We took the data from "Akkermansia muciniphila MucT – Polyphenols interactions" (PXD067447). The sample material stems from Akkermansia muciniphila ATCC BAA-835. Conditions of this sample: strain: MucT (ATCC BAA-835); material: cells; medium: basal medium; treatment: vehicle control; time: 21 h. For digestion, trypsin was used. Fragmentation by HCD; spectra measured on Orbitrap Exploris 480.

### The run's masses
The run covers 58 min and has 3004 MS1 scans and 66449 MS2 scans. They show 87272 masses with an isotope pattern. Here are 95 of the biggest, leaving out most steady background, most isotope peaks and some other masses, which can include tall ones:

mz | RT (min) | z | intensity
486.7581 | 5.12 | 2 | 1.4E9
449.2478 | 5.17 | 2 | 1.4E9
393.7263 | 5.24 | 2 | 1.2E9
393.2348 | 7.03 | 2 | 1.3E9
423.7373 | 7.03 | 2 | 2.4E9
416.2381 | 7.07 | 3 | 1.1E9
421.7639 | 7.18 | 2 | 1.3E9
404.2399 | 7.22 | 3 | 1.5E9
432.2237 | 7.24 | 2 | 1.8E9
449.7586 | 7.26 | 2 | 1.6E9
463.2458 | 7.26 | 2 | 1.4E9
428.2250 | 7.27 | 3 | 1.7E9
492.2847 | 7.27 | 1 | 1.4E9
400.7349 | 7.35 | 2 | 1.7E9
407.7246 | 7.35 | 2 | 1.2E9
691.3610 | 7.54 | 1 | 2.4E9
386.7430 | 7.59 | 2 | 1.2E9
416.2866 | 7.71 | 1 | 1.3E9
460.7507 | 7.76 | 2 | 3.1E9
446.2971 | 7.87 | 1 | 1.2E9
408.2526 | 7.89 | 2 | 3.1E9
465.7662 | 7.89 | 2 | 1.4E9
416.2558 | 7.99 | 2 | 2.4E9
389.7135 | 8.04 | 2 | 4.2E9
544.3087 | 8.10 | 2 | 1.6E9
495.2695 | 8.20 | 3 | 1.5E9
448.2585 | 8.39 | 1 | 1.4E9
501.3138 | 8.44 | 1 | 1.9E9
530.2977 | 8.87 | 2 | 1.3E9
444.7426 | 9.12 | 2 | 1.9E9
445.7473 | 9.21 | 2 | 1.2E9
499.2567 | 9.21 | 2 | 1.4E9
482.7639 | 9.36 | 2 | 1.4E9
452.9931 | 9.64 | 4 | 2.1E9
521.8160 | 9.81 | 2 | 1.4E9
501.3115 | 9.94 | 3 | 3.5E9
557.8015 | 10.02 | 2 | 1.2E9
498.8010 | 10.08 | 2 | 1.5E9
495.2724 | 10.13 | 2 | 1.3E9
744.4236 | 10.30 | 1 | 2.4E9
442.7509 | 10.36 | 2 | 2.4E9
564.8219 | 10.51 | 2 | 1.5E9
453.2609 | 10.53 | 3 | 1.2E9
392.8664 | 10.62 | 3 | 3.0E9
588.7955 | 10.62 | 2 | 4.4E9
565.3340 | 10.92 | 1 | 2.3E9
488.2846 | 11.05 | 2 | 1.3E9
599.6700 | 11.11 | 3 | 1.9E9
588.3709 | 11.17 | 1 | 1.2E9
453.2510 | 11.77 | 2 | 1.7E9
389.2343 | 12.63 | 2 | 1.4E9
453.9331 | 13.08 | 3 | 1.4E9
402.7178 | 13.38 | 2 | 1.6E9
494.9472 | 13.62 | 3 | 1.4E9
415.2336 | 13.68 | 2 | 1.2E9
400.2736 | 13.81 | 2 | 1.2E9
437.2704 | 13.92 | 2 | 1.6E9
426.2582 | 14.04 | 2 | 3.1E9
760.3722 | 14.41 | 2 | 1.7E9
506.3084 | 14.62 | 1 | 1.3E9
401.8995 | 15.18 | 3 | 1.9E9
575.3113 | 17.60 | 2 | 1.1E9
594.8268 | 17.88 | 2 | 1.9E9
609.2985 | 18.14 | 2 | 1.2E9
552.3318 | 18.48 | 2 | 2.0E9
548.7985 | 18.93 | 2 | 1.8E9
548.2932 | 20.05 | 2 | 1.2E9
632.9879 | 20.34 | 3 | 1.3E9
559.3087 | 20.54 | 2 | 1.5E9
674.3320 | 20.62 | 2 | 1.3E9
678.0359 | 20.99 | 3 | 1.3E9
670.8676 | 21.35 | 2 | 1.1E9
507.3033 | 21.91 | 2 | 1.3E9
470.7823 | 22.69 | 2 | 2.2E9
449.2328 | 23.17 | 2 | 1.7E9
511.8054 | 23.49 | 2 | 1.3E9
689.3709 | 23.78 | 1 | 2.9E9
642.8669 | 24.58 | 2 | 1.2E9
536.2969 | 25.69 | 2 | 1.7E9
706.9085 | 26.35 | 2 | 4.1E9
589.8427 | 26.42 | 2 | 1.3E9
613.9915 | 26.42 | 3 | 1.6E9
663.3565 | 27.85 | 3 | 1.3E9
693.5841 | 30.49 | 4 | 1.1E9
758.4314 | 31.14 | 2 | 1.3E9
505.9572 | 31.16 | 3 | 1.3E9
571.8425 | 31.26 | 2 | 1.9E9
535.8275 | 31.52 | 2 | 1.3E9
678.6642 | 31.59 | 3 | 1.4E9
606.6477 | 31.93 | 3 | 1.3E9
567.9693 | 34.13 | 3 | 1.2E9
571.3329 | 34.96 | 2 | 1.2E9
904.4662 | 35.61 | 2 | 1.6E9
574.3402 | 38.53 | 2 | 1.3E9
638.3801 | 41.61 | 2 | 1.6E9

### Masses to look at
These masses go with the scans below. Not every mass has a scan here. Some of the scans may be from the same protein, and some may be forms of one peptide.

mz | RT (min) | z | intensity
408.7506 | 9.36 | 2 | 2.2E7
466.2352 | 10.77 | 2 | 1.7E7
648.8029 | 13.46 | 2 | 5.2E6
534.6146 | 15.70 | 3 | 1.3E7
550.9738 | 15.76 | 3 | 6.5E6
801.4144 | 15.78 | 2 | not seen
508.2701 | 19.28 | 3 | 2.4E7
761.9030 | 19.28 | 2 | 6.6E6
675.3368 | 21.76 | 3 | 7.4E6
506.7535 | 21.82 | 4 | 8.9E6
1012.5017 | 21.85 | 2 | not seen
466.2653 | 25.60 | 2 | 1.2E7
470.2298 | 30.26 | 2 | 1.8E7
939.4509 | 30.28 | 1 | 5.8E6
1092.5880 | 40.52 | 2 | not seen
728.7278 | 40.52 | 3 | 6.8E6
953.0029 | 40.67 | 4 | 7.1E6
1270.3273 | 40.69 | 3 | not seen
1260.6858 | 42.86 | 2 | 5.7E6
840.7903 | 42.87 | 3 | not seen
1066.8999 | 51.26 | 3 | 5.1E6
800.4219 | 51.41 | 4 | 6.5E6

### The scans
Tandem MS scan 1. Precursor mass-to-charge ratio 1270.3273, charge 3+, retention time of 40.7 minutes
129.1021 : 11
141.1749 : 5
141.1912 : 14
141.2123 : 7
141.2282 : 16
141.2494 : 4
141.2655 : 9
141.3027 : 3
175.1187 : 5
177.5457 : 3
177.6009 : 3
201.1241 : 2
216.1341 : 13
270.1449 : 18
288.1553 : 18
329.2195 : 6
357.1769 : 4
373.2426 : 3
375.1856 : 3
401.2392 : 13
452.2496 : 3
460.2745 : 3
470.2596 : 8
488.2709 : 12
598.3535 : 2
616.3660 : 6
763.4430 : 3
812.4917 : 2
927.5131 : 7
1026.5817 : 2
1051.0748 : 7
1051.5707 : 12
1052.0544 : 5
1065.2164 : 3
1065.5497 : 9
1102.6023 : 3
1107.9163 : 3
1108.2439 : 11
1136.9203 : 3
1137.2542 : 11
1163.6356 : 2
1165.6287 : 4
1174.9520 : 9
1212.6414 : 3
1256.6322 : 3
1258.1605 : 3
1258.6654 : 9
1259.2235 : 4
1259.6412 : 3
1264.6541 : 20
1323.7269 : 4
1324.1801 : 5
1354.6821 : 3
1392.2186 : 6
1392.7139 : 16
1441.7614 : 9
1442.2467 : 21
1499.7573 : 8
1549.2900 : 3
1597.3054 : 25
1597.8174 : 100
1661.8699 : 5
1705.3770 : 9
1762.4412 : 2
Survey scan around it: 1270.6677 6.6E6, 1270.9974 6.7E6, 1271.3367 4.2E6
Candidate sequences:
1) SSILSKPVDVHMGELDELSSSRPLEIPEQFSIIR, 90%
Source protein: LamG domain-containing protein (Amuc_1989, B2UNT4)
Ions assigned:
  175.12 y1
  270.14 b3-H2O
  288.16 b3
  329.22 internal LSK
  373.24 a4
  375.19 internal LSSS
  401.24 b4
  460.27 a5
  470.26 b5-H2O
  488.27 b5
  598.35 b6-H2O
  616.37 b6
  763.44 y6
  812.49 b8
  927.51 b9
  1026.58 b10
  1051.07 y18^2
  1051.57 y18^2 M+1
  1163.64 b11
  1258.16 y22^2
  1258.67 y22^2 M+1
  1264.65 precursor-NH3^3
  1392.22 y24^2
  1392.71 y24^2 M+1
  1441.76 y25^2
  1597.31 y28^2

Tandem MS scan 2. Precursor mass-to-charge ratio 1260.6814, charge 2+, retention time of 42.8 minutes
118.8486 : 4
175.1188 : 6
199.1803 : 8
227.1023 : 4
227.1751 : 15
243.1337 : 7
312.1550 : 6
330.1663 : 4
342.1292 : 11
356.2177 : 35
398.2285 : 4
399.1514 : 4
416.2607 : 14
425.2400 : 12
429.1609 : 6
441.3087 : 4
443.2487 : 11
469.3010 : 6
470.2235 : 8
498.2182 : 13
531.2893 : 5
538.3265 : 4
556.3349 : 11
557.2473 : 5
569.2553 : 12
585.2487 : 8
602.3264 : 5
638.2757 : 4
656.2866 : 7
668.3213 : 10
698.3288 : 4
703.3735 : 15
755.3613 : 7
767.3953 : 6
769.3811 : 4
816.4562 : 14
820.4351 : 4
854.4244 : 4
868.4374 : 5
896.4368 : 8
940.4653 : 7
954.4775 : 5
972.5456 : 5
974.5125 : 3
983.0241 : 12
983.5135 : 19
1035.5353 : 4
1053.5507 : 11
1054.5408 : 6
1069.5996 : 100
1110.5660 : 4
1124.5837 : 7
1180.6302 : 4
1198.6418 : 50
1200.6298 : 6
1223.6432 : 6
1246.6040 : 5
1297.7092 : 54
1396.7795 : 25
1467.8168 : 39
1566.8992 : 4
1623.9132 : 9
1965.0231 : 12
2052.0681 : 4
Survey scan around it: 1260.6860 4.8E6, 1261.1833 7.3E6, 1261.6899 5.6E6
Candidate sequences:
1) ILEISPEDGVAVVEPGVITADLQR, 99%
Source protein: FAD linked oxidase domain protein (Amuc_1466, B2UL15)
Ions assigned:
  175.12 y1
  199.18 a2
  227.10 internal PE
  227.18 b2
  243.13 internal LE
  312.16 internal EIS-H2O
  330.17 internal EIS
  342.13 internal PED
  356.22 b3
  399.15 internal PEDG
  416.26 y3
  425.24 internal VVEP
  429.16 internal SPED
  441.31 a4
  443.25 internal LEIS
  469.30 b4
  498.22 internal PEDGV
  531.29 y4
  538.33 b5-H2O
  556.33 b5
  569.26 internal PEDGVA
  602.33 y5
  703.37 y6
  816.46 y7
  954.48 b9
  972.55 y9
  974.51 y19-NH3^2
  983.02 y19^2
  1035.54 b10-H2O
  1053.55 b10
  1069.60 y10
  1124.58 b11
  1180.63 y11-H2O
  1198.64 y11
  1223.64 b12
  1297.71 y12
  1396.78 y13
  1467.82 y14
  1623.91 y16
  1965.02 y19
  2052.07 y20

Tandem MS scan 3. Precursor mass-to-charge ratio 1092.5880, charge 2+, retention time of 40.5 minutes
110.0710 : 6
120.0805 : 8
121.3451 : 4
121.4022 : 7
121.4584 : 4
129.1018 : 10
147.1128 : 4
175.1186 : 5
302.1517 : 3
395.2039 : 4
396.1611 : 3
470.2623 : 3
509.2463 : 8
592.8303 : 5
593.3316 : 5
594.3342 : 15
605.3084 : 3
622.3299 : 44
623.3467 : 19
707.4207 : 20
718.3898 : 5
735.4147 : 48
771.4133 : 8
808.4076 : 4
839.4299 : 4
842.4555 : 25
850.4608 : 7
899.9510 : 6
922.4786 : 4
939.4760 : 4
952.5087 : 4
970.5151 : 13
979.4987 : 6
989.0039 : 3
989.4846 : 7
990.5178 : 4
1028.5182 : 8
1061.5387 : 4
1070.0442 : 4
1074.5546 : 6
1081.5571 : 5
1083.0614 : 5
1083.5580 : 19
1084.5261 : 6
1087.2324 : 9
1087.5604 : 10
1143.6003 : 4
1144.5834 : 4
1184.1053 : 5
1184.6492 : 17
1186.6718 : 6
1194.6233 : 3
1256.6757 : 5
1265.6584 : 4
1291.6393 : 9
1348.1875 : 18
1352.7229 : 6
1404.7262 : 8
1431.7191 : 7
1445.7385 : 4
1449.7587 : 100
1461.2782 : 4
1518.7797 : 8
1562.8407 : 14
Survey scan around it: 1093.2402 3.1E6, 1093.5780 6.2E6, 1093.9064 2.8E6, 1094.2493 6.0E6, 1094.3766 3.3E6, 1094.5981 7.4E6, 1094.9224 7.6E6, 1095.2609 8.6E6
Candidate sequences:
1) ILNSGHLPSALEITDSFTLR, 99%
Source protein: FAD linked oxidase domain protein (Amuc_1466, B2UL15)
Ions assigned:
  110.07 immonium H
  120.08 immonium F
  175.12 y1
  395.20 internal SGHL
  396.16 internal NSGH
  594.33 a6
  605.31 b6-NH3
  622.33 b6
  623.35 y5
  707.42 a7
  718.39 b7-NH3
  735.41 b7
  839.43 y7
  850.46 y15^2
  922.48 y17^2
  952.51 y8
  970.52 y18-H2O^2
  979.50 y18^2
  990.52 b10
  1081.56 y9
  1194.62 y10
  1265.66 y11
  1352.72 y12
  1449.76 y13
  1562.84 y14

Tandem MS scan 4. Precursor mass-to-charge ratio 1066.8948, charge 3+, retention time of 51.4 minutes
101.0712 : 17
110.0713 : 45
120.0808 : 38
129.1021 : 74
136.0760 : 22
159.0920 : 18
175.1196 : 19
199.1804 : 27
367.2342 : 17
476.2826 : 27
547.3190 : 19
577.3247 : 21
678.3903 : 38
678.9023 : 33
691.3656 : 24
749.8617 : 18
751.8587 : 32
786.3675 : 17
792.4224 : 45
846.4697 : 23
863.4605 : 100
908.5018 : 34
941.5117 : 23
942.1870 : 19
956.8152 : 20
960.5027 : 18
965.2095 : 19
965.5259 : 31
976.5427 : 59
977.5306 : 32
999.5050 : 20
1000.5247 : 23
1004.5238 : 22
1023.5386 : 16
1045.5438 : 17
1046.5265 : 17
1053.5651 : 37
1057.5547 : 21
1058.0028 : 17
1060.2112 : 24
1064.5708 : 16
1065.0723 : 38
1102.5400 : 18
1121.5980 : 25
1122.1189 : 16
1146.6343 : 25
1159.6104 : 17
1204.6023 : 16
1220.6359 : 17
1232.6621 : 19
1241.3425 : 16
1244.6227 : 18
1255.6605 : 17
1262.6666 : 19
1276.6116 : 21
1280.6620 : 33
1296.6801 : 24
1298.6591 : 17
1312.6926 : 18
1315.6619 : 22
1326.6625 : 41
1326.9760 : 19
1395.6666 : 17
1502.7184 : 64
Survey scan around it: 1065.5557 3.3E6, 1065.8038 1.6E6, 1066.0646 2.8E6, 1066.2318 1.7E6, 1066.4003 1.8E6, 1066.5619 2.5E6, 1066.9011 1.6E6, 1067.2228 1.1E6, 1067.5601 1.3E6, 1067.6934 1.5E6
Candidate sequences:
1) ALADACVDRLFHWVLAHGGAITGEHGIGLAK, 55%
Source protein: FAD linked oxidase domain protein (Amuc_1466, B2UL15), if the peptide is right
Ions assigned:
  110.07 immonium H
  120.08 immonium F
  129.10 y1-H2O
  159.09 immonium W
  678.39 y7-NH3
  749.86 b13^2
  792.42 y17-H2O^2
  863.46 y9-H2O
  1159.61 b22^2
  1262.67 y14-H2O

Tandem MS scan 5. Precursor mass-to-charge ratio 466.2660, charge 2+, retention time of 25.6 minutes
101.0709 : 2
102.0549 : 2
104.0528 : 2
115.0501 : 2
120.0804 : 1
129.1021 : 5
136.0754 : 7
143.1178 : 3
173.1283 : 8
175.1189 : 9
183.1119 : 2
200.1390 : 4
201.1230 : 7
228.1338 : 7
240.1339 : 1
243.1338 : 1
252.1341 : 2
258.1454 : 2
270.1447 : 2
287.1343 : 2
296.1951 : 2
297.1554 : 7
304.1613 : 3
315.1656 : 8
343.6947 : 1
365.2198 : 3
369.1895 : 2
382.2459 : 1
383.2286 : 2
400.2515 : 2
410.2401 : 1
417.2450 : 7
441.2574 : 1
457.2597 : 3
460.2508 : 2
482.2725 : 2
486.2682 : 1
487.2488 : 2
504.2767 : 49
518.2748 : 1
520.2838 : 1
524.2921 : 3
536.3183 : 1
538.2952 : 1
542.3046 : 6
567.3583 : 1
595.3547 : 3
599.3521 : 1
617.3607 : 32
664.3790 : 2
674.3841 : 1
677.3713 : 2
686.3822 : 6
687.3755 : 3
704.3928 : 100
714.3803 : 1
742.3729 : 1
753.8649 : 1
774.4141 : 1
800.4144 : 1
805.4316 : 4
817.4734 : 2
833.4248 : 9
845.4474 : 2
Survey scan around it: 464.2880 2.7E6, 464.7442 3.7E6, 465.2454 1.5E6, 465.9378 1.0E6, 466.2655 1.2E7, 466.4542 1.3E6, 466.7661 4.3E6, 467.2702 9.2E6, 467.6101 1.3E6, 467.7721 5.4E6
Candidate sequences:
1) GGISLSLER, 99%
Source protein: FAD linked oxidase domain protein (Amuc_1466, B2UL15)
Ions assigned:
  102.05 immonium E
  115.05 b2
  173.13 internal IS-CO
  175.12 y1
  183.11 internal IS-H2O
  200.14 a3
  201.12 internal IS
  228.13 b3
  240.13 internal GIS-H2O
  243.13 internal LE
  258.15 internal GIS
  287.13 y2-NH3
  297.16 b4-H2O
  304.16 y2
  315.17 b4
  343.69 y6-H2O^2
  410.24 b5-H2O
  417.25 y3
  457.26 precursor-H2O^2
  486.27 y4-H2O
  487.25 y4-NH3
  504.28 y4
  599.35 y5-H2O
  617.36 y5
  686.38 y6-H2O
  704.39 y6
  817.47 y7

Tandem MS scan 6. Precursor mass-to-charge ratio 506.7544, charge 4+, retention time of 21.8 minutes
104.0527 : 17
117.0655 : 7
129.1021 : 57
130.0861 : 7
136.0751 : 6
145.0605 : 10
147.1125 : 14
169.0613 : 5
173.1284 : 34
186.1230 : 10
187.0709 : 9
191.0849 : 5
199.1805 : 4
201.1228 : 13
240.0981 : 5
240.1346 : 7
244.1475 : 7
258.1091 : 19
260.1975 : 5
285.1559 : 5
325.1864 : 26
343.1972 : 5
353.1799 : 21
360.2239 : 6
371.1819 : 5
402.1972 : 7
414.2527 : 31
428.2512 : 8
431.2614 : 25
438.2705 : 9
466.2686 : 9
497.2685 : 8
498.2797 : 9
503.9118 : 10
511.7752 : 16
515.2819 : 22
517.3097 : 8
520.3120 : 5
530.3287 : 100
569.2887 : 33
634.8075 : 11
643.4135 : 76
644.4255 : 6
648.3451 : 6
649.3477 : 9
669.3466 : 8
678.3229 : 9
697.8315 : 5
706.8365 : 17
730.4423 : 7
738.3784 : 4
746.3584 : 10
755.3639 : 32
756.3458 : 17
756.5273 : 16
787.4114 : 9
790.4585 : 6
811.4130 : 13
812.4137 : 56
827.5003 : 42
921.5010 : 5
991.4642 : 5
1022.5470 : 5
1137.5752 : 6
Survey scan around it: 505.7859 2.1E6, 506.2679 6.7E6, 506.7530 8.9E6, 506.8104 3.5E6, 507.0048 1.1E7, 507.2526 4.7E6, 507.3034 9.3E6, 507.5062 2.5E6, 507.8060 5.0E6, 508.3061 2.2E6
Candidate sequences:
1) SGEKLPGSMDTMNRPYLK, 99%
Source protein: LamG domain-containing protein (Amuc_1989, B2UNT4)
Ions assigned:
  104.05 immonium M
  117.07 a2
  129.10 y1-H2O
  130.09 y1-NH3
  136.08 immonium Y
  145.06 b2
  147.11 y1
  260.20 y2
  402.20 b4
  428.25 internal GEKL
  497.27 b5-H2O
  503.91 y13^3
  511.78 y8^2
  515.28 b5
  520.31 y4
  569.29 y9^2
  634.81 y10^2
  669.35 b7
  678.32 y11^2
  697.83 y12-H2O^2
  706.84 y12^2
  738.38 b8-H2O
  746.36 y13-H2O^2
  755.36 y13^2
  790.46 y6
  921.50 y7
  1022.55 y8
  1137.58 y9
Likely co-fragmented peptide: EGALIVANVK, charge 2, m/z 507.30; its peaks: b2 187.07, b3 258.11, y3 360.22, y4 431.26, y5 530.33, y6 643.41

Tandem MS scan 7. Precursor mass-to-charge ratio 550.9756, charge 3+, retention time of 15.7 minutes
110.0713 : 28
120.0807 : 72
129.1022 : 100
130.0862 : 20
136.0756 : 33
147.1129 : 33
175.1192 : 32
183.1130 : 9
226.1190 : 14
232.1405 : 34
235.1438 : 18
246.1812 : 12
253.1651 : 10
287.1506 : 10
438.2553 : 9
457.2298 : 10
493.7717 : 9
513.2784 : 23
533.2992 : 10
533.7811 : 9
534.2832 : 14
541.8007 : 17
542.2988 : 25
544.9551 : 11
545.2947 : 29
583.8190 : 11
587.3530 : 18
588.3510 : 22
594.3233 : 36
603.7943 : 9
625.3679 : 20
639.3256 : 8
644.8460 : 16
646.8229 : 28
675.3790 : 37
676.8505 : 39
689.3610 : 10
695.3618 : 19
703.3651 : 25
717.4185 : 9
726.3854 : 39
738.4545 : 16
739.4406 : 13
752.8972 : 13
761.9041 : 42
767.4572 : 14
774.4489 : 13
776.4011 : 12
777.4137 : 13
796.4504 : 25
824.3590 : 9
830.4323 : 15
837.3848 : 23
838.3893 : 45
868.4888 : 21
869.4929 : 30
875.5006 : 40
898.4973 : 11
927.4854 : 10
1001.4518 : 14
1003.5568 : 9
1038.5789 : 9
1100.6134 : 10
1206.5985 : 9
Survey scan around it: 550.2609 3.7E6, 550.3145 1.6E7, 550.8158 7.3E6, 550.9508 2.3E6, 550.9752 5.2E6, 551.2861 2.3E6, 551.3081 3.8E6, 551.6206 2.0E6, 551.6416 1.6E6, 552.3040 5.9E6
Candidate sequences:
1) KAVGEGAYHLHELVK, 90%
Source protein: FAD linked oxidase domain protein (Amuc_1466, B2UL15)
Ions assigned:
  110.07 immonium H
  129.10 y1-H2O
  130.09 y1-NH3
  136.08 immonium Y
  147.11 y1
  183.11 b2-NH3
  246.18 y2
  438.26 y7^2
  457.23 b9^2
  542.30 b6
  545.29 precursor-NH3^3
  583.82 y10^2
  625.37 y5
  646.82 b12^2
  676.85 y12^2
  703.37 b13^2
  726.39 y13^2
  738.45 y6
  752.90 b14^2
  761.90 y14^2
  776.40 b8
  1038.58 y8

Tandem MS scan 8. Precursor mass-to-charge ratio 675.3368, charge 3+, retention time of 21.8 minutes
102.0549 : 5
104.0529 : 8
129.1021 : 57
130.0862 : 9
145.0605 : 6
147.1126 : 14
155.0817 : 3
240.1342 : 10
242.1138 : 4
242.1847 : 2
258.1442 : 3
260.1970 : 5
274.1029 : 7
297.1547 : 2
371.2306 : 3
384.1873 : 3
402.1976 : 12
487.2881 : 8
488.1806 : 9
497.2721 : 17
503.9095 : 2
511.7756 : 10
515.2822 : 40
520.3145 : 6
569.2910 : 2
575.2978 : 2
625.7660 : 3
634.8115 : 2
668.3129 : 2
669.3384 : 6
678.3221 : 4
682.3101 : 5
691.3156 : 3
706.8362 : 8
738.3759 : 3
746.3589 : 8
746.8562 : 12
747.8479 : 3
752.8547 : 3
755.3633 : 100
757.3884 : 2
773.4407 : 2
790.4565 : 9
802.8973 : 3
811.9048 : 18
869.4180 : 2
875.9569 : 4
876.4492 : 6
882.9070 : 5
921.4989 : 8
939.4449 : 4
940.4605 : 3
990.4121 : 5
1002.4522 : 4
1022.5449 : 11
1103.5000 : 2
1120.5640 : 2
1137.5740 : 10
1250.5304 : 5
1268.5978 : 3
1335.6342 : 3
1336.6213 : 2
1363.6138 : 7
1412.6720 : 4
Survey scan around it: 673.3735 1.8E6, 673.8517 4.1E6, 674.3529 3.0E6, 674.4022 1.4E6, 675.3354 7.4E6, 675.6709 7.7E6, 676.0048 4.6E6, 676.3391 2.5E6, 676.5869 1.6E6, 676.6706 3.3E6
Same neutral mass as scan 6, in a different charge state and at about the same time. The peaks in common include scan 6's y8, y8^2, y9, y9^2, y10^2, y11^2, y12^2 and y13^2.
Candidate sequences:
1) SGEKLPGSMDTMNRPYLK, 99%
Source protein: LamG domain-containing protein (Amuc_1989, B2UNT4)
Ions assigned:
  102.05 immonium E
  104.05 immonium M
  129.10 y1-H2O
  130.09 y1-NH3
  145.06 b2
  147.11 y1
  155.08 internal PG
  242.11 internal PGS
  242.18 y2-H2O
  258.14 b5^2
  260.20 y2
  274.10 b3
  371.23 internal EKL
  384.19 b4-H2O
  402.20 b4
  487.29 a5
  488.18 internal PGSMD
  497.27 b5-H2O
  511.78 y8^2
  515.28 b5
  520.31 y4
  569.29 y9^2
  634.81 y10^2
  669.34 precursor-H2O^3
  678.32 y11^2
  706.84 y12^2
  738.38 b8-H2O
  746.36 y13-H2O^2
  746.86 y13-NH3^2
  752.85 b14^2
  755.36 y13^2
  773.44 y6-NH3
  790.46 y6
  802.90 y14-H2O^2
  811.90 y14^2
  869.42 b9-H2O
  875.96 y15^2
  882.91 b16^2
  921.50 y7
  939.44 b17^2
  1002.45 b10
  1022.54 y8
  1103.50 b11
  1137.57 y9
  1268.60 y10
  1412.67 y12

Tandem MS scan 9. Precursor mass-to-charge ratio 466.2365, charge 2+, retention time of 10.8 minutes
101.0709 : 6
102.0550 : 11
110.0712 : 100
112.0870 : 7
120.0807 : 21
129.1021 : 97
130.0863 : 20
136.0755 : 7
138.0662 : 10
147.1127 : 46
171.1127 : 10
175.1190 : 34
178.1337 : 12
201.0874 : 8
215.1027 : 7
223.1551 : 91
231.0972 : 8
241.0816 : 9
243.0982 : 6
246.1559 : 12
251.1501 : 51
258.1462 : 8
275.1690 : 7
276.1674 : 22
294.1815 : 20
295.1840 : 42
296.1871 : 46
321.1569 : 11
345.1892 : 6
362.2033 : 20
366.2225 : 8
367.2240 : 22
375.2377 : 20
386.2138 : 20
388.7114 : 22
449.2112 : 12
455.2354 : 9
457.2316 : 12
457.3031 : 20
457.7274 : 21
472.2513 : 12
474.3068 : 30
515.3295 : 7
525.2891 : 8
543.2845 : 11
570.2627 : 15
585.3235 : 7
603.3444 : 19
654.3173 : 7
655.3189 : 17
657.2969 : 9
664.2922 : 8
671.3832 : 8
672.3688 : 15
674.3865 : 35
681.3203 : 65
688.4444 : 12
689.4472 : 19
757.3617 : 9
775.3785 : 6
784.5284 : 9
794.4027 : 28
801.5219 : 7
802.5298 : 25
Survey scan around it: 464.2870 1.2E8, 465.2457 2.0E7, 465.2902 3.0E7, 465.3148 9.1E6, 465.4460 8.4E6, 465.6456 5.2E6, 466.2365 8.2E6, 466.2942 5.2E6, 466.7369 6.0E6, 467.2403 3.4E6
Candidate sequences:
1) HIGFDSQK, 99%
Source protein: LamG domain-containing protein (Amuc_1989, B2UNT4)
Ions assigned:
  101.07 immonium Q
  110.07 immonium H
  120.08 immonium F
  129.10 y1-H2O
  130.09 y1-NH3
  147.11 y1
  171.11 internal IG
  223.16 a2
  251.15 b2
  258.15 y2-NH3
  275.17 y2
  362.20 y3
  455.24 b4
  457.23 precursor-H2O^2
  457.73 precursor-NH3^2
  570.26 b5
  657.30 b6
  664.29 y6-NH3
  681.32 y6
  794.40 y7

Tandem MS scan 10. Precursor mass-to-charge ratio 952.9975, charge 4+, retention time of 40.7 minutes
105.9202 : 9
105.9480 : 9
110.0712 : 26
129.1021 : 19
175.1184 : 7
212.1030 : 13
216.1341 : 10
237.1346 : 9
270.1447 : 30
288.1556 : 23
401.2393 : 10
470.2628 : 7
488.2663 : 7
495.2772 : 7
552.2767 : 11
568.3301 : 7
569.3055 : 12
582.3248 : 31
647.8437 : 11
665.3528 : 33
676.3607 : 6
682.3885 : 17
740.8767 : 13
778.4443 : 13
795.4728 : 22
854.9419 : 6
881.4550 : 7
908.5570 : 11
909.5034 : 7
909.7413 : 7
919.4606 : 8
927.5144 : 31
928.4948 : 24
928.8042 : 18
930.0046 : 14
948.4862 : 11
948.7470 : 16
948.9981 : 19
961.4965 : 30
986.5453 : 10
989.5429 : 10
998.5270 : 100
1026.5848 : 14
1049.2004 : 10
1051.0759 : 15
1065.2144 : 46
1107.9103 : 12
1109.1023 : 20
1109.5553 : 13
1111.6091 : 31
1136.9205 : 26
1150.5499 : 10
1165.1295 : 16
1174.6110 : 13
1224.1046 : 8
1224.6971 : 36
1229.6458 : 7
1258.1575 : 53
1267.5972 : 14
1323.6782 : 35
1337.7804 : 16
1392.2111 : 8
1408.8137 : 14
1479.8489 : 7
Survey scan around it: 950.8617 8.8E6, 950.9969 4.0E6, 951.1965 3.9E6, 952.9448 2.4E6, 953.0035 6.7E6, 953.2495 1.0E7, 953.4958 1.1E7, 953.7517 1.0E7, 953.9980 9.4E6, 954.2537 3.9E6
Same neutral mass as scan 1, in a different charge state and at about the same time. The peaks in common include that scan's b4, b5, b9, b10, y1, y18^2, y22^2 and y24^2.
Candidate sequences:
1) SSILSKPVDVHMGELDELSSSRPLEIPEQFSIIR, 99%
Source protein: LamG domain-containing protein (Amuc_1989, B2UNT4)
Ions assigned:
  110.07 immonium H
  175.12 y1
  216.13 internal SK
  237.13 internal VH
  270.14 b3-H2O
  288.16 b3
  401.24 b4
  470.26 b5-H2O
  488.27 b5
  495.28 y8^2
  582.32 b11^2
  647.84 b12^2
  676.36 b13^2
  740.88 b14^2
  795.47 b8-NH3
  854.94 b16^2
  909.50 b9-H2O
  919.46 b17^2
  927.51 b9
  930.00 y16^2
  948.49 precursor-H2O^4
  948.75 precursor-NH3^4
  949.00 precursor-NH3^4 M+1
  961.50 y25^3
  986.55 y17^2
  989.54 y8
  1026.58 b10
  1051.08 y18^2
  1065.21 y28^3
  1107.91 b30^3
  1136.92 b31^3
  1165.13 y20^2
  1174.61 b32^3
  1224.10 b23-H2O^2
  1229.65 y21^2
  1258.16 y22^2
  1323.68 y23^2
  1392.21 y24^2

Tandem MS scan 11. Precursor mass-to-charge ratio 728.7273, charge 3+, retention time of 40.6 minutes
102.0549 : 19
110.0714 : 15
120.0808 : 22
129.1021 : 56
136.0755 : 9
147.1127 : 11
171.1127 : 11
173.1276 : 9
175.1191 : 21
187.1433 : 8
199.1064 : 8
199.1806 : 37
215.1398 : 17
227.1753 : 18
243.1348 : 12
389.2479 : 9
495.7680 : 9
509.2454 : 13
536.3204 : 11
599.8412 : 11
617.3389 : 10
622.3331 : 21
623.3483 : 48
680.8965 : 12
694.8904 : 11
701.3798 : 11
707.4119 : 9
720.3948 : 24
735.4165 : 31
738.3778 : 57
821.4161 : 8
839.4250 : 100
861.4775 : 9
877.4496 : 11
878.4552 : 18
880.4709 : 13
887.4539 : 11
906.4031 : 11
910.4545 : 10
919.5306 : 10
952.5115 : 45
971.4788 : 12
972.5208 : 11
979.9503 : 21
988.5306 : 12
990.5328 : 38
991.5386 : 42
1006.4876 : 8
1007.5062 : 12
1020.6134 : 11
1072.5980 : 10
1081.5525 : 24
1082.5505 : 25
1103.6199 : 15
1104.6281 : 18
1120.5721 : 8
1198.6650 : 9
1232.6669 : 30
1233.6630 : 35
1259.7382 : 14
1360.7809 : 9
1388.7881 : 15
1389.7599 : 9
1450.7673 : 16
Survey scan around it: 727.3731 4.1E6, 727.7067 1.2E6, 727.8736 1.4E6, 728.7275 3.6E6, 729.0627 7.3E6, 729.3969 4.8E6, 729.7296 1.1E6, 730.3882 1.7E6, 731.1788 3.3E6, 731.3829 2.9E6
Same neutral mass as scan 3, at another charge and at about the same time. Shared peaks include that scan's b6, b7, b10, y1, y5, y7, y8 and y9.
Candidate sequences:
1) ILNSGHLPSALEITDSFTLR, 99%
Source protein: FAD linked oxidase domain protein (Amuc_1466, B2UL15)
Ions assigned:
  102.05 immonium E
  110.07 immonium H
  120.08 immonium F
  175.12 y1
  187.14 internal IT-CO
  199.18 a2
  215.14 internal IT
  227.18 b2
  243.13 internal LE
  389.25 y3
  495.77 b10^2
  536.32 y4
  622.33 b6
  623.35 y5
  735.42 b7
  738.38 y6
  821.42 y7-H2O
  839.43 y7
  952.51 y8
  972.52 b10-H2O
  990.53 b10
  991.54 b10 M+1
  1081.55 y9
  1082.55 y9 M+1
  1103.62 b11
  1104.63 b11 M+1
  1232.67 b12
  1233.66 b12 M+1

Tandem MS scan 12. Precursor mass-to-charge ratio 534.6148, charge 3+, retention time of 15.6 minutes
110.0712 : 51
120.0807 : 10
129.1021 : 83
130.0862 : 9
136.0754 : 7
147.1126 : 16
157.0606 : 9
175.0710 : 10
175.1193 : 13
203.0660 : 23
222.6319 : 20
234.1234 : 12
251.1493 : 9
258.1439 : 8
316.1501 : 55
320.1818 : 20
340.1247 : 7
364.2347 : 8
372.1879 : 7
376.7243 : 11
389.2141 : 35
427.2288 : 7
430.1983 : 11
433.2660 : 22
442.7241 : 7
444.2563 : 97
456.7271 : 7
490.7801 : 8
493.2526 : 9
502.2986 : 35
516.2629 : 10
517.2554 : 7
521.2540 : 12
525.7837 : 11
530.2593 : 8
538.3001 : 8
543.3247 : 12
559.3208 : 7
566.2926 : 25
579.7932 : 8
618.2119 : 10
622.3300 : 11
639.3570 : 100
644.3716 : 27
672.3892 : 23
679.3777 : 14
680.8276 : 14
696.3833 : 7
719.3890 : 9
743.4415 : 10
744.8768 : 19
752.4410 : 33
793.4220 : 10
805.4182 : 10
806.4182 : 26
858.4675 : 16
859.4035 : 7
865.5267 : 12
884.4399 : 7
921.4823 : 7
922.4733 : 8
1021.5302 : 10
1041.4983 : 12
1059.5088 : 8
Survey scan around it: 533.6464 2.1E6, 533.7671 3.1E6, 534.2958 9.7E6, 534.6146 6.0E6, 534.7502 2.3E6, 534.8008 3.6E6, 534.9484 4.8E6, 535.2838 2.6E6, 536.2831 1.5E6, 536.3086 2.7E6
Candidate sequences:
1) IKSDHYDVTVPTAR, 99%
Source protein: LamG domain-containing protein (Amuc_1989, B2UNT4)
Ions assigned:
  110.07 immonium H
  136.08 immonium Y
  175.12 y1
  222.63 y4^2
  316.15 internal DVT
  340.12 internal SDH
  427.23 y4-NH3
  430.20 b7^2
  444.26 y4
  521.25 b9-H2O^2
  530.26 b9^2
  543.32 y5
  579.79 b10^2
  644.37 y6
  680.83 y12^2
  743.44 y7
  744.88 y13^2
  858.47 y8
  1021.53 y9
  1041.50 b9-H2O
  1059.51 b9

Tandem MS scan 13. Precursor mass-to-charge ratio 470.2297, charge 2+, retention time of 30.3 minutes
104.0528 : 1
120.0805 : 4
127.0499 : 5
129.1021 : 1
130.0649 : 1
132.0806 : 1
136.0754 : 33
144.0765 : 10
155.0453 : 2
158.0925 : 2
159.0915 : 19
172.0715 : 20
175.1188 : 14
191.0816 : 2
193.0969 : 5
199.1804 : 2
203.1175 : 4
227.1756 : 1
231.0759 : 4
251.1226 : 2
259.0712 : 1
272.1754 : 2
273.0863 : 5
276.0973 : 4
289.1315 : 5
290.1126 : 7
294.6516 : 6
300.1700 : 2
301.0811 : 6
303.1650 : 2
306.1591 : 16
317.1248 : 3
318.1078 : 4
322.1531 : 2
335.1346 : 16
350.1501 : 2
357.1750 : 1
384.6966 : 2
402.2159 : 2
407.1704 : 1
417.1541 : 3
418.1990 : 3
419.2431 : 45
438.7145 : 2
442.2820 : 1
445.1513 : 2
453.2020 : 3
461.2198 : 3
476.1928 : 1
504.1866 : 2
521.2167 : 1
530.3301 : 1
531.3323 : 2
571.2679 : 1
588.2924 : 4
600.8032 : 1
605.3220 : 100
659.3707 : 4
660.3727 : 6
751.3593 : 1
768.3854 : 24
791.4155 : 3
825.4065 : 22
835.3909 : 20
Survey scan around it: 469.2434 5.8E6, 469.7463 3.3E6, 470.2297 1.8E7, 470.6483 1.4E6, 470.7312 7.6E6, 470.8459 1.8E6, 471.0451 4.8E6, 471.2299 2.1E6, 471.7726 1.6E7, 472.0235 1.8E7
Candidate sequences:
1) NGYWLMR, 85%
2) NGYWIMR, 10%
The I/L forms fit the peaks equally well.
Source protein: LamG domain-containing protein (Amuc_1989, B2UNT4)
Ions assigned (first sequence):
  104.05 immonium M
  136.08 immonium Y
  144.08 a2
  155.05 b2-NH3
  158.09 y1-NH3
  159.09 immonium W
  172.07 b2
  175.12 y1
  272.18 internal WL-CO
  289.13 y2-NH3
  294.65 y4-NH3^2
  300.17 internal WL
  303.17 y4^2
  306.16 y2
  317.12 b3-H2O
  318.11 b3-NH3
  322.15 internal YW-CO
  335.13 b3
  350.15 internal YW
  384.70 y5^2
  402.22 y3-NH3
  407.17 internal GYW
  419.24 y3
  461.22 precursor-H2O^2
  504.19 b4-NH3
  521.22 b4
  588.29 y4-NH3
  605.32 y4
  751.36 y5-NH3
  768.39 y5
  825.41 y6

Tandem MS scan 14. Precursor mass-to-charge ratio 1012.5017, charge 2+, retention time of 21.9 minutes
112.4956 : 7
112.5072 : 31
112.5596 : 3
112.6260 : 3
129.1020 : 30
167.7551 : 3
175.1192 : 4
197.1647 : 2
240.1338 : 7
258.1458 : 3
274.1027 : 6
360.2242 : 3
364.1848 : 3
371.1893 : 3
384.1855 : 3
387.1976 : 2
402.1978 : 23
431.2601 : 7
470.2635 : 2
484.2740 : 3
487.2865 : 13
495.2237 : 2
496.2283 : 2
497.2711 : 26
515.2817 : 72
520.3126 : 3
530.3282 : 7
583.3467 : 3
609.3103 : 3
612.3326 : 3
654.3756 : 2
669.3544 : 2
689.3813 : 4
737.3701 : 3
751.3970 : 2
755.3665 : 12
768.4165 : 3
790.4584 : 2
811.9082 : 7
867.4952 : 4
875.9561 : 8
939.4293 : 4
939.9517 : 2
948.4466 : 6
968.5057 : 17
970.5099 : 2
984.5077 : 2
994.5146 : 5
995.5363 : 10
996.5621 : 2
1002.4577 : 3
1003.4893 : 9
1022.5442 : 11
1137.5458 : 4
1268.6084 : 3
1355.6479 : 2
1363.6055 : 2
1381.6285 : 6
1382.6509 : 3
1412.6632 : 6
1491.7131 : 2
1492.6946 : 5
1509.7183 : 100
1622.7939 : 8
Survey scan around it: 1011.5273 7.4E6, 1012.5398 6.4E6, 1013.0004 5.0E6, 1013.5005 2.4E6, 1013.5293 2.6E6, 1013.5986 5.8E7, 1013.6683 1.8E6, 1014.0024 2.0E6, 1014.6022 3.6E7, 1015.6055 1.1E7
Same neutral mass as scan 8, in a different charge state and at about the same time. Recurring here: scan 8's y4, y6, y8, y10, y12, y13^2, y14^2 and y15^2.
Candidate sequences:
1) SGEKLPGSMDTMNRPYLK, 99%
Source protein: LamG domain-containing protein (Amuc_1989, B2UNT4)
Ions assigned:
  129.10 y1-H2O
  240.13 internal EK-H2O
  258.15 internal EK
  274.10 b3
  384.19 b4-H2O
  402.20 b4
  487.29 a5
  497.27 b5-H2O
  515.28 b5
  520.31 y4
  612.33 b6
  669.35 b7
  755.37 y13^2
  790.46 y6
  811.91 y14^2
  875.96 y15^2
  1002.46 b10
  1003.49 precursor-H2O^2
  1022.54 y8
  1268.61 y10
  1355.65 y11
  1412.66 y12
  1491.71 y13-H2O
  1492.69 y13-NH3
  1509.72 y13
  1622.79 y14

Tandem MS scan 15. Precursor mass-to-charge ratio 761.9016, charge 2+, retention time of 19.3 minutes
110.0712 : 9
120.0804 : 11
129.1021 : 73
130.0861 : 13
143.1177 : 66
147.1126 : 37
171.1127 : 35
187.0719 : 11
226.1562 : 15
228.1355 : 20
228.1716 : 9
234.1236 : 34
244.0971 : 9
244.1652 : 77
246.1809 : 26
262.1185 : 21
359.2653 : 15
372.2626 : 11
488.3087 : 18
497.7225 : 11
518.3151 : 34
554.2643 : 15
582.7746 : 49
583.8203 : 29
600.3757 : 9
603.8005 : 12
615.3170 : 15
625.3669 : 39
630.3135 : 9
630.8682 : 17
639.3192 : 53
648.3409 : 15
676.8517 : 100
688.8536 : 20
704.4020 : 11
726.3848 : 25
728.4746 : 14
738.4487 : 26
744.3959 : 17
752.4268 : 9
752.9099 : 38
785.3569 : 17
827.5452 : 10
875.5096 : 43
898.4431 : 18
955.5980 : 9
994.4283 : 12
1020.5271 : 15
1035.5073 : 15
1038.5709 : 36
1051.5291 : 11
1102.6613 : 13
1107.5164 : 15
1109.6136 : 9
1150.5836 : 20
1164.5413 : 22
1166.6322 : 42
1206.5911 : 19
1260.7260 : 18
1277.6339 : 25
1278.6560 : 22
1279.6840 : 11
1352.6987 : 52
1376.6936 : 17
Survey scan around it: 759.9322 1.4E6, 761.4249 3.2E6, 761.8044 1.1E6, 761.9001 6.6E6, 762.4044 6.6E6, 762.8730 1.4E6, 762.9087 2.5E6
Against scan 7, this peptide measures about 128.12 Da lighter. The peaks in common include scan 7's y1, y2, y5, y6, y8, y10^2, y12^2 and y13^2. Moved by the same mass, divided by the ion's charge: that scan's b12^2 to 582.77 (b11^2 here), b13^2 to 639.32 (b12^2 here), b14^2 to 688.85 (b13^2 here).
Candidate sequences:
1) AVGEGAYHLHELVK, 99%
Source protein: FAD linked oxidase domain protein (Amuc_1466, B2UL15)
Ions assigned:
  110.07 immonium H
  129.10 y1-H2O
  130.09 y1-NH3
  143.12 a2
  147.11 y1
  171.11 b2
  187.07 internal GE
  228.14 b3
  228.17 y2-H2O
  246.18 y2
  359.27 y3
  488.31 y4
  582.77 b11^2
  583.82 y10^2
  625.37 y5
  630.31 b12-H2O^2
  639.32 b12^2
  648.34 y11^2
  676.85 y12^2
  688.85 b13^2
  726.38 y13^2
  738.45 y6
  785.36 b8
  875.51 y7
  898.44 b9
  1035.51 b10
  1038.57 y8
  1109.61 y9
  1164.54 b11
  1166.63 y10
  1277.63 b12
  1278.66 y11-NH3
  1352.70 y12
  1376.69 b13

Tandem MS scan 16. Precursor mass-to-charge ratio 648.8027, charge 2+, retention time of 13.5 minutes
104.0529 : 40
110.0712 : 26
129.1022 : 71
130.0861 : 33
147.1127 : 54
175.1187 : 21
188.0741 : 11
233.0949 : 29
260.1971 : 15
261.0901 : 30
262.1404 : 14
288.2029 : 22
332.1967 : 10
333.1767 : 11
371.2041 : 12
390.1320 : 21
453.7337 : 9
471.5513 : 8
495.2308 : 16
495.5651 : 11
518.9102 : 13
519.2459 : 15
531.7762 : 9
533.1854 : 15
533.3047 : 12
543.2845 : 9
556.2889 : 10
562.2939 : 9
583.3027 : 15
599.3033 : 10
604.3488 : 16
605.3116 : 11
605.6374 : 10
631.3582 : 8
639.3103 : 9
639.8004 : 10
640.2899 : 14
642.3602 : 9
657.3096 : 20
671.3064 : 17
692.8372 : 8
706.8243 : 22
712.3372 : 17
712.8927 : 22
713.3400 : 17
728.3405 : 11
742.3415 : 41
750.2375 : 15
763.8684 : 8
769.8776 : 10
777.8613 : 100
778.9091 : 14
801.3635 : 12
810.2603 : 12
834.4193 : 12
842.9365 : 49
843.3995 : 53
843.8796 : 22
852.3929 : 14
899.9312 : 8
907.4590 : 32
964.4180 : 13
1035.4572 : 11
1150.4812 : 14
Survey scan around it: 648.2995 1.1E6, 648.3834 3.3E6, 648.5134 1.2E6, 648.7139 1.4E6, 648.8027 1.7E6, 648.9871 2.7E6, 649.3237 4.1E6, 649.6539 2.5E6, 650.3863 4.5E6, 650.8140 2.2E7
Candidate sequences:
1) NTERNWYADK, 90%
Source protein: LamG domain-containing protein (Amuc_1989, B2UNT4)
Ions assigned:
  129.10 y1-H2O
  130.09 y1-NH3
  147.11 y1
  262.14 y2
  333.18 y3
  639.80 precursor-H2O^2
  640.29 precursor-NH3^2
  801.36 b6
  964.42 b7
  1035.46 b8
  1150.48 b9

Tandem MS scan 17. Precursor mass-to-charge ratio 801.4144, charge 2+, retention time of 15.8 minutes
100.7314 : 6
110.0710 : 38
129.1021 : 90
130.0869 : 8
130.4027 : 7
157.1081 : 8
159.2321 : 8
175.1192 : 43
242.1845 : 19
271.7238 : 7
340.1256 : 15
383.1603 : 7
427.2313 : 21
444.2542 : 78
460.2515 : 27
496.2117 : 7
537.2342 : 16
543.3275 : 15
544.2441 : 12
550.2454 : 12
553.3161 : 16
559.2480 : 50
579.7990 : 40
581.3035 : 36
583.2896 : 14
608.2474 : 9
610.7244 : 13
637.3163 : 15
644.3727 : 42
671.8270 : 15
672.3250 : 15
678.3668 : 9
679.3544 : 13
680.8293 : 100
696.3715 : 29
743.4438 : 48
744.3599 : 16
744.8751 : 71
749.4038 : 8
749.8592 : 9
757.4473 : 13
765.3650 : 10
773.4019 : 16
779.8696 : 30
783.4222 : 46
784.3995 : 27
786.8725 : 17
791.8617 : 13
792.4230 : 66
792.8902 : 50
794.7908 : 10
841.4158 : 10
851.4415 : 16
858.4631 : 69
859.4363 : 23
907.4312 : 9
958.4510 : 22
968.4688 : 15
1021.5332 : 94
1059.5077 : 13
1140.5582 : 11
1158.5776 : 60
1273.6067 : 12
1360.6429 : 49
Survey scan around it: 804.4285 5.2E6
The same neutral mass as scan 12, in a different charge state and at about the same time. Recurring here: that scan's y4, y5, y6, y7, y8, y9, y12^2 and y13^2.
Candidate sequences:
1) IKSDHYDVTVPTAR, 90%
Source protein: LamG domain-containing protein (Amuc_1989, B2UNT4)
Ions assigned:
  110.07 immonium H
  157.11 y1-H2O
  175.12 y1
  242.18 b2
  340.13 internal SDH
  427.23 y4-NH3
  444.25 y4
  543.33 y5
  579.80 b10^2
  581.30 b5
  637.32 y11^2
  644.37 y6
  671.83 y12-H2O^2
  672.33 y12-NH3^2
  680.83 y12^2
  743.44 y7
  744.36 b6
  744.88 y13^2
  792.42 precursor-H2O^2
  792.89 precursor-NH3^2
  858.46 y8
  958.45 b8
  1021.53 y9
  1059.51 b9
  1140.56 b10-H2O
  1158.58 b10
  1273.61 y11
  1360.64 y12

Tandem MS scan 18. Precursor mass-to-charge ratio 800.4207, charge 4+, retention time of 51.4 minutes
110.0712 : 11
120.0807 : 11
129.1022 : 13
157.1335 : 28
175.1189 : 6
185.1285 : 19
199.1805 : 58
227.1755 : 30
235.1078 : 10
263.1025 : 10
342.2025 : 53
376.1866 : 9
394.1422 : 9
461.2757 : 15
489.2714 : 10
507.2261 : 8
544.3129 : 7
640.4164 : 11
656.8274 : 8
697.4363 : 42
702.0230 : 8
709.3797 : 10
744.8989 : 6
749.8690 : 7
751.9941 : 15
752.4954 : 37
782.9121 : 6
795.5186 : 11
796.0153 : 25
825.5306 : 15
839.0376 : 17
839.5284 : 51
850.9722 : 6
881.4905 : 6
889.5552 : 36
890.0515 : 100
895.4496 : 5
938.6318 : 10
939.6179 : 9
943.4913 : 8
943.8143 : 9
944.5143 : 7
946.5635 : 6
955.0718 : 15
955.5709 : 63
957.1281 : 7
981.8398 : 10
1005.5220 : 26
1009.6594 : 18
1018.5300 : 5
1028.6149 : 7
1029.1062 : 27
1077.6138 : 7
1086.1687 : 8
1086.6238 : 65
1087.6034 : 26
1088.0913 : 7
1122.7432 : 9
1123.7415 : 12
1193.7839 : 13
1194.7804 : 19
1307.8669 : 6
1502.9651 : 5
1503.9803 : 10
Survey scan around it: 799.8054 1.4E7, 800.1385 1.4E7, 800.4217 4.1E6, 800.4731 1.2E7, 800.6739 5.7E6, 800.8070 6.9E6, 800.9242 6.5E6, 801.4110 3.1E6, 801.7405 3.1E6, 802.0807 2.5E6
Candidate sequences:
1) ALADACVDRLFHWVLAHGGAITGEHGIGLAK, 90%
Source protein: FAD linked oxidase domain protein (Amuc_1466, B2UL15)
Ions assigned:
  110.07 immonium H
  120.08 immonium F
  129.10 y1-H2O
  157.13 a2
  185.13 b2
  656.83 b12^2
  702.02 b20^3
  709.38 y15^2
  744.90 y16^2
  749.87 b13^2
  850.97 y18^2
  881.49 y9
  943.49 y27^3
  981.84 y28^3
  1005.52 y29^3
  1077.61 y11-H2O
Likely co-fragmented peptide: LLDFMTSSPVIAIALKGPGVIVR, charge 3, m/z 799.80; its peaks: y1 175.12, b2 227.18, b3 342.20, b4 489.27, y6 640.42, y7 697.44, y8 825.53, y11 1122.74

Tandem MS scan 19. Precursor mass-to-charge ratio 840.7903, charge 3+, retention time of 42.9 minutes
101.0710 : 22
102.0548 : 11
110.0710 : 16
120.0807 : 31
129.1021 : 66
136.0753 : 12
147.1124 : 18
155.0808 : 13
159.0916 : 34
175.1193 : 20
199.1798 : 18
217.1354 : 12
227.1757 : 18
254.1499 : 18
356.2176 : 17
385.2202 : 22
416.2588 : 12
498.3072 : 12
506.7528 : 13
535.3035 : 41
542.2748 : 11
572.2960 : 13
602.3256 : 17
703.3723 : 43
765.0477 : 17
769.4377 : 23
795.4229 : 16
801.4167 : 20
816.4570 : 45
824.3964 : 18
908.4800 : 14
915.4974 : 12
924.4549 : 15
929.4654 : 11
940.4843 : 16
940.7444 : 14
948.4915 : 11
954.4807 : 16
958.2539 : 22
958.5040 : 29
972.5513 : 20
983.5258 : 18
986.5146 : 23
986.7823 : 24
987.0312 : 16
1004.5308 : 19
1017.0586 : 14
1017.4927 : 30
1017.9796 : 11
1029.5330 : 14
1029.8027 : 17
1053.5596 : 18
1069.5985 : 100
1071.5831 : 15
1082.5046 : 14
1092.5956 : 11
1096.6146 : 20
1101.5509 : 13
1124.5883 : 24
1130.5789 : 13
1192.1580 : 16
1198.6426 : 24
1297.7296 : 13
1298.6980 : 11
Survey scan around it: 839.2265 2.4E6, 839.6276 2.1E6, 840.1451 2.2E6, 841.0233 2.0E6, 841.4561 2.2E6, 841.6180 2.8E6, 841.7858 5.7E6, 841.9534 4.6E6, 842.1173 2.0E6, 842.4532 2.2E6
The same neutral mass as scan 2, in a different charge state and at about the same time. The peaks in common include that scan's y1, y3, y5, y6, y7, y9, y10 and y11.
Candidate sequences:
1) ILEISPEDGVAVVEPGVITADLQR, 99%
Source protein: FAD linked oxidase domain protein (Amuc_1466, B2UL15)
Ions assigned:
  101.07 immonium Q
  102.05 immonium E
  175.12 y1
  199.18 a2
  227.18 b2
  254.15 internal PGV
  356.22 b3
  416.26 y3
  535.30 y10^2
  602.33 y5
  703.37 y6
  816.46 y7
  954.48 b9
  972.55 y9
  1069.60 y10
  1124.59 b11
  1198.64 y11

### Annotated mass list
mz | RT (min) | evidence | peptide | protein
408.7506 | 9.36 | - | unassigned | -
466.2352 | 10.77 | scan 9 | HIGFDSQK | LamG domain-containing protein (B2UNT4)
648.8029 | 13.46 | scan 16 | NTERNWYADK | LamG domain-containing protein (B2UNT4)
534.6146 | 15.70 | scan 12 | IKSDHYDVTVPTAR | LamG domain-containing protein (B2UNT4)
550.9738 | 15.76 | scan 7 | KAVGEGAYHLHELVK | FAD linked oxidase domain protein (B2UL15)
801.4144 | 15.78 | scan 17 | IKSDHYDVTVPTAR | LamG domain-containing protein (B2UNT4)
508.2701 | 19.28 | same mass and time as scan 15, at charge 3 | AVGEGAYHLHELVK | FAD linked oxidase domain protein (B2UL15)
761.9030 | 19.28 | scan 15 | AVGEGAYHLHELVK | FAD linked oxidase domain protein (B2UL15)
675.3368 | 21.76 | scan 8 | SGEKLPGSMDTMNRPYLK | LamG domain-containing protein (B2UNT4)
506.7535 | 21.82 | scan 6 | SGEKLPGSMDTMNRPYLK | LamG domain-containing protein (B2UNT4)
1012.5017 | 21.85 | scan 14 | SGEKLPGSMDTMNRPYLK | LamG domain-containing protein (B2UNT4)
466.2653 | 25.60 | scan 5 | GGISLSLER | FAD linked oxidase domain protein (B2UL15)
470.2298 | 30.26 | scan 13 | NGYWLMR | LamG domain-containing protein (B2UNT4)
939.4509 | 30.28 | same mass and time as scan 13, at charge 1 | NGYWLMR | LamG domain-containing protein (B2UNT4)
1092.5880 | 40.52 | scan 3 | ILNSGHLPSALEITDSFTLR | FAD linked oxidase domain protein (B2UL15)
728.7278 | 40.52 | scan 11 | ILNSGHLPSALEITDSFTLR | FAD linked oxidase domain protein (B2UL15)
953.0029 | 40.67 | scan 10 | SSILSKPVDVHMGELDELSSSRPLEIPEQFSIIR | LamG domain-containing protein (B2UNT4)
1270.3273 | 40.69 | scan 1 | SSILSKPVDVHMGELDELSSSRPLEIPEQFSIIR | LamG domain-containing protein (B2UNT4)
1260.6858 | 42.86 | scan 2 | ILEISPEDGVAVVEPGVITADLQR | FAD linked oxidase domain protein (B2UL15)
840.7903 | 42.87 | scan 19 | ILEISPEDGVAVVEPGVITADLQR | FAD linked oxidase domain protein (B2UL15)
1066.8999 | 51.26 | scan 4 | ALADACVDRLFHWVLAHGGAITGEHGIGLAK (uncertain) | FAD linked oxidase domain protein (B2UL15), if the peptide is right
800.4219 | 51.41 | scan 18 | ALADACVDRLFHWVLAHGGAITGEHGIGLAK | FAD linked oxidase domain protein (B2UL15)

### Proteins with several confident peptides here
- Scans 1, 6, 8, 9, 10, 12, 13, 14, 16 and 17: 6 peptides of LamG domain-containing protein (Amuc_1989, B2UNT4). These scans cover residues 33-50, 53-86, 124-131, 157-163, 236-245 and 379-392 of its 475 residues.
- Scans 2, 3, 5, 7, 11, 15, 18 and 19: 6 peptides of FAD linked oxidase domain protein (Amuc_1466, B2UL15). These scans cover residues 81-89, 93-116, 236-255, 391-421 and 427-441 of its 458 residues. Scan 4 may belong here too.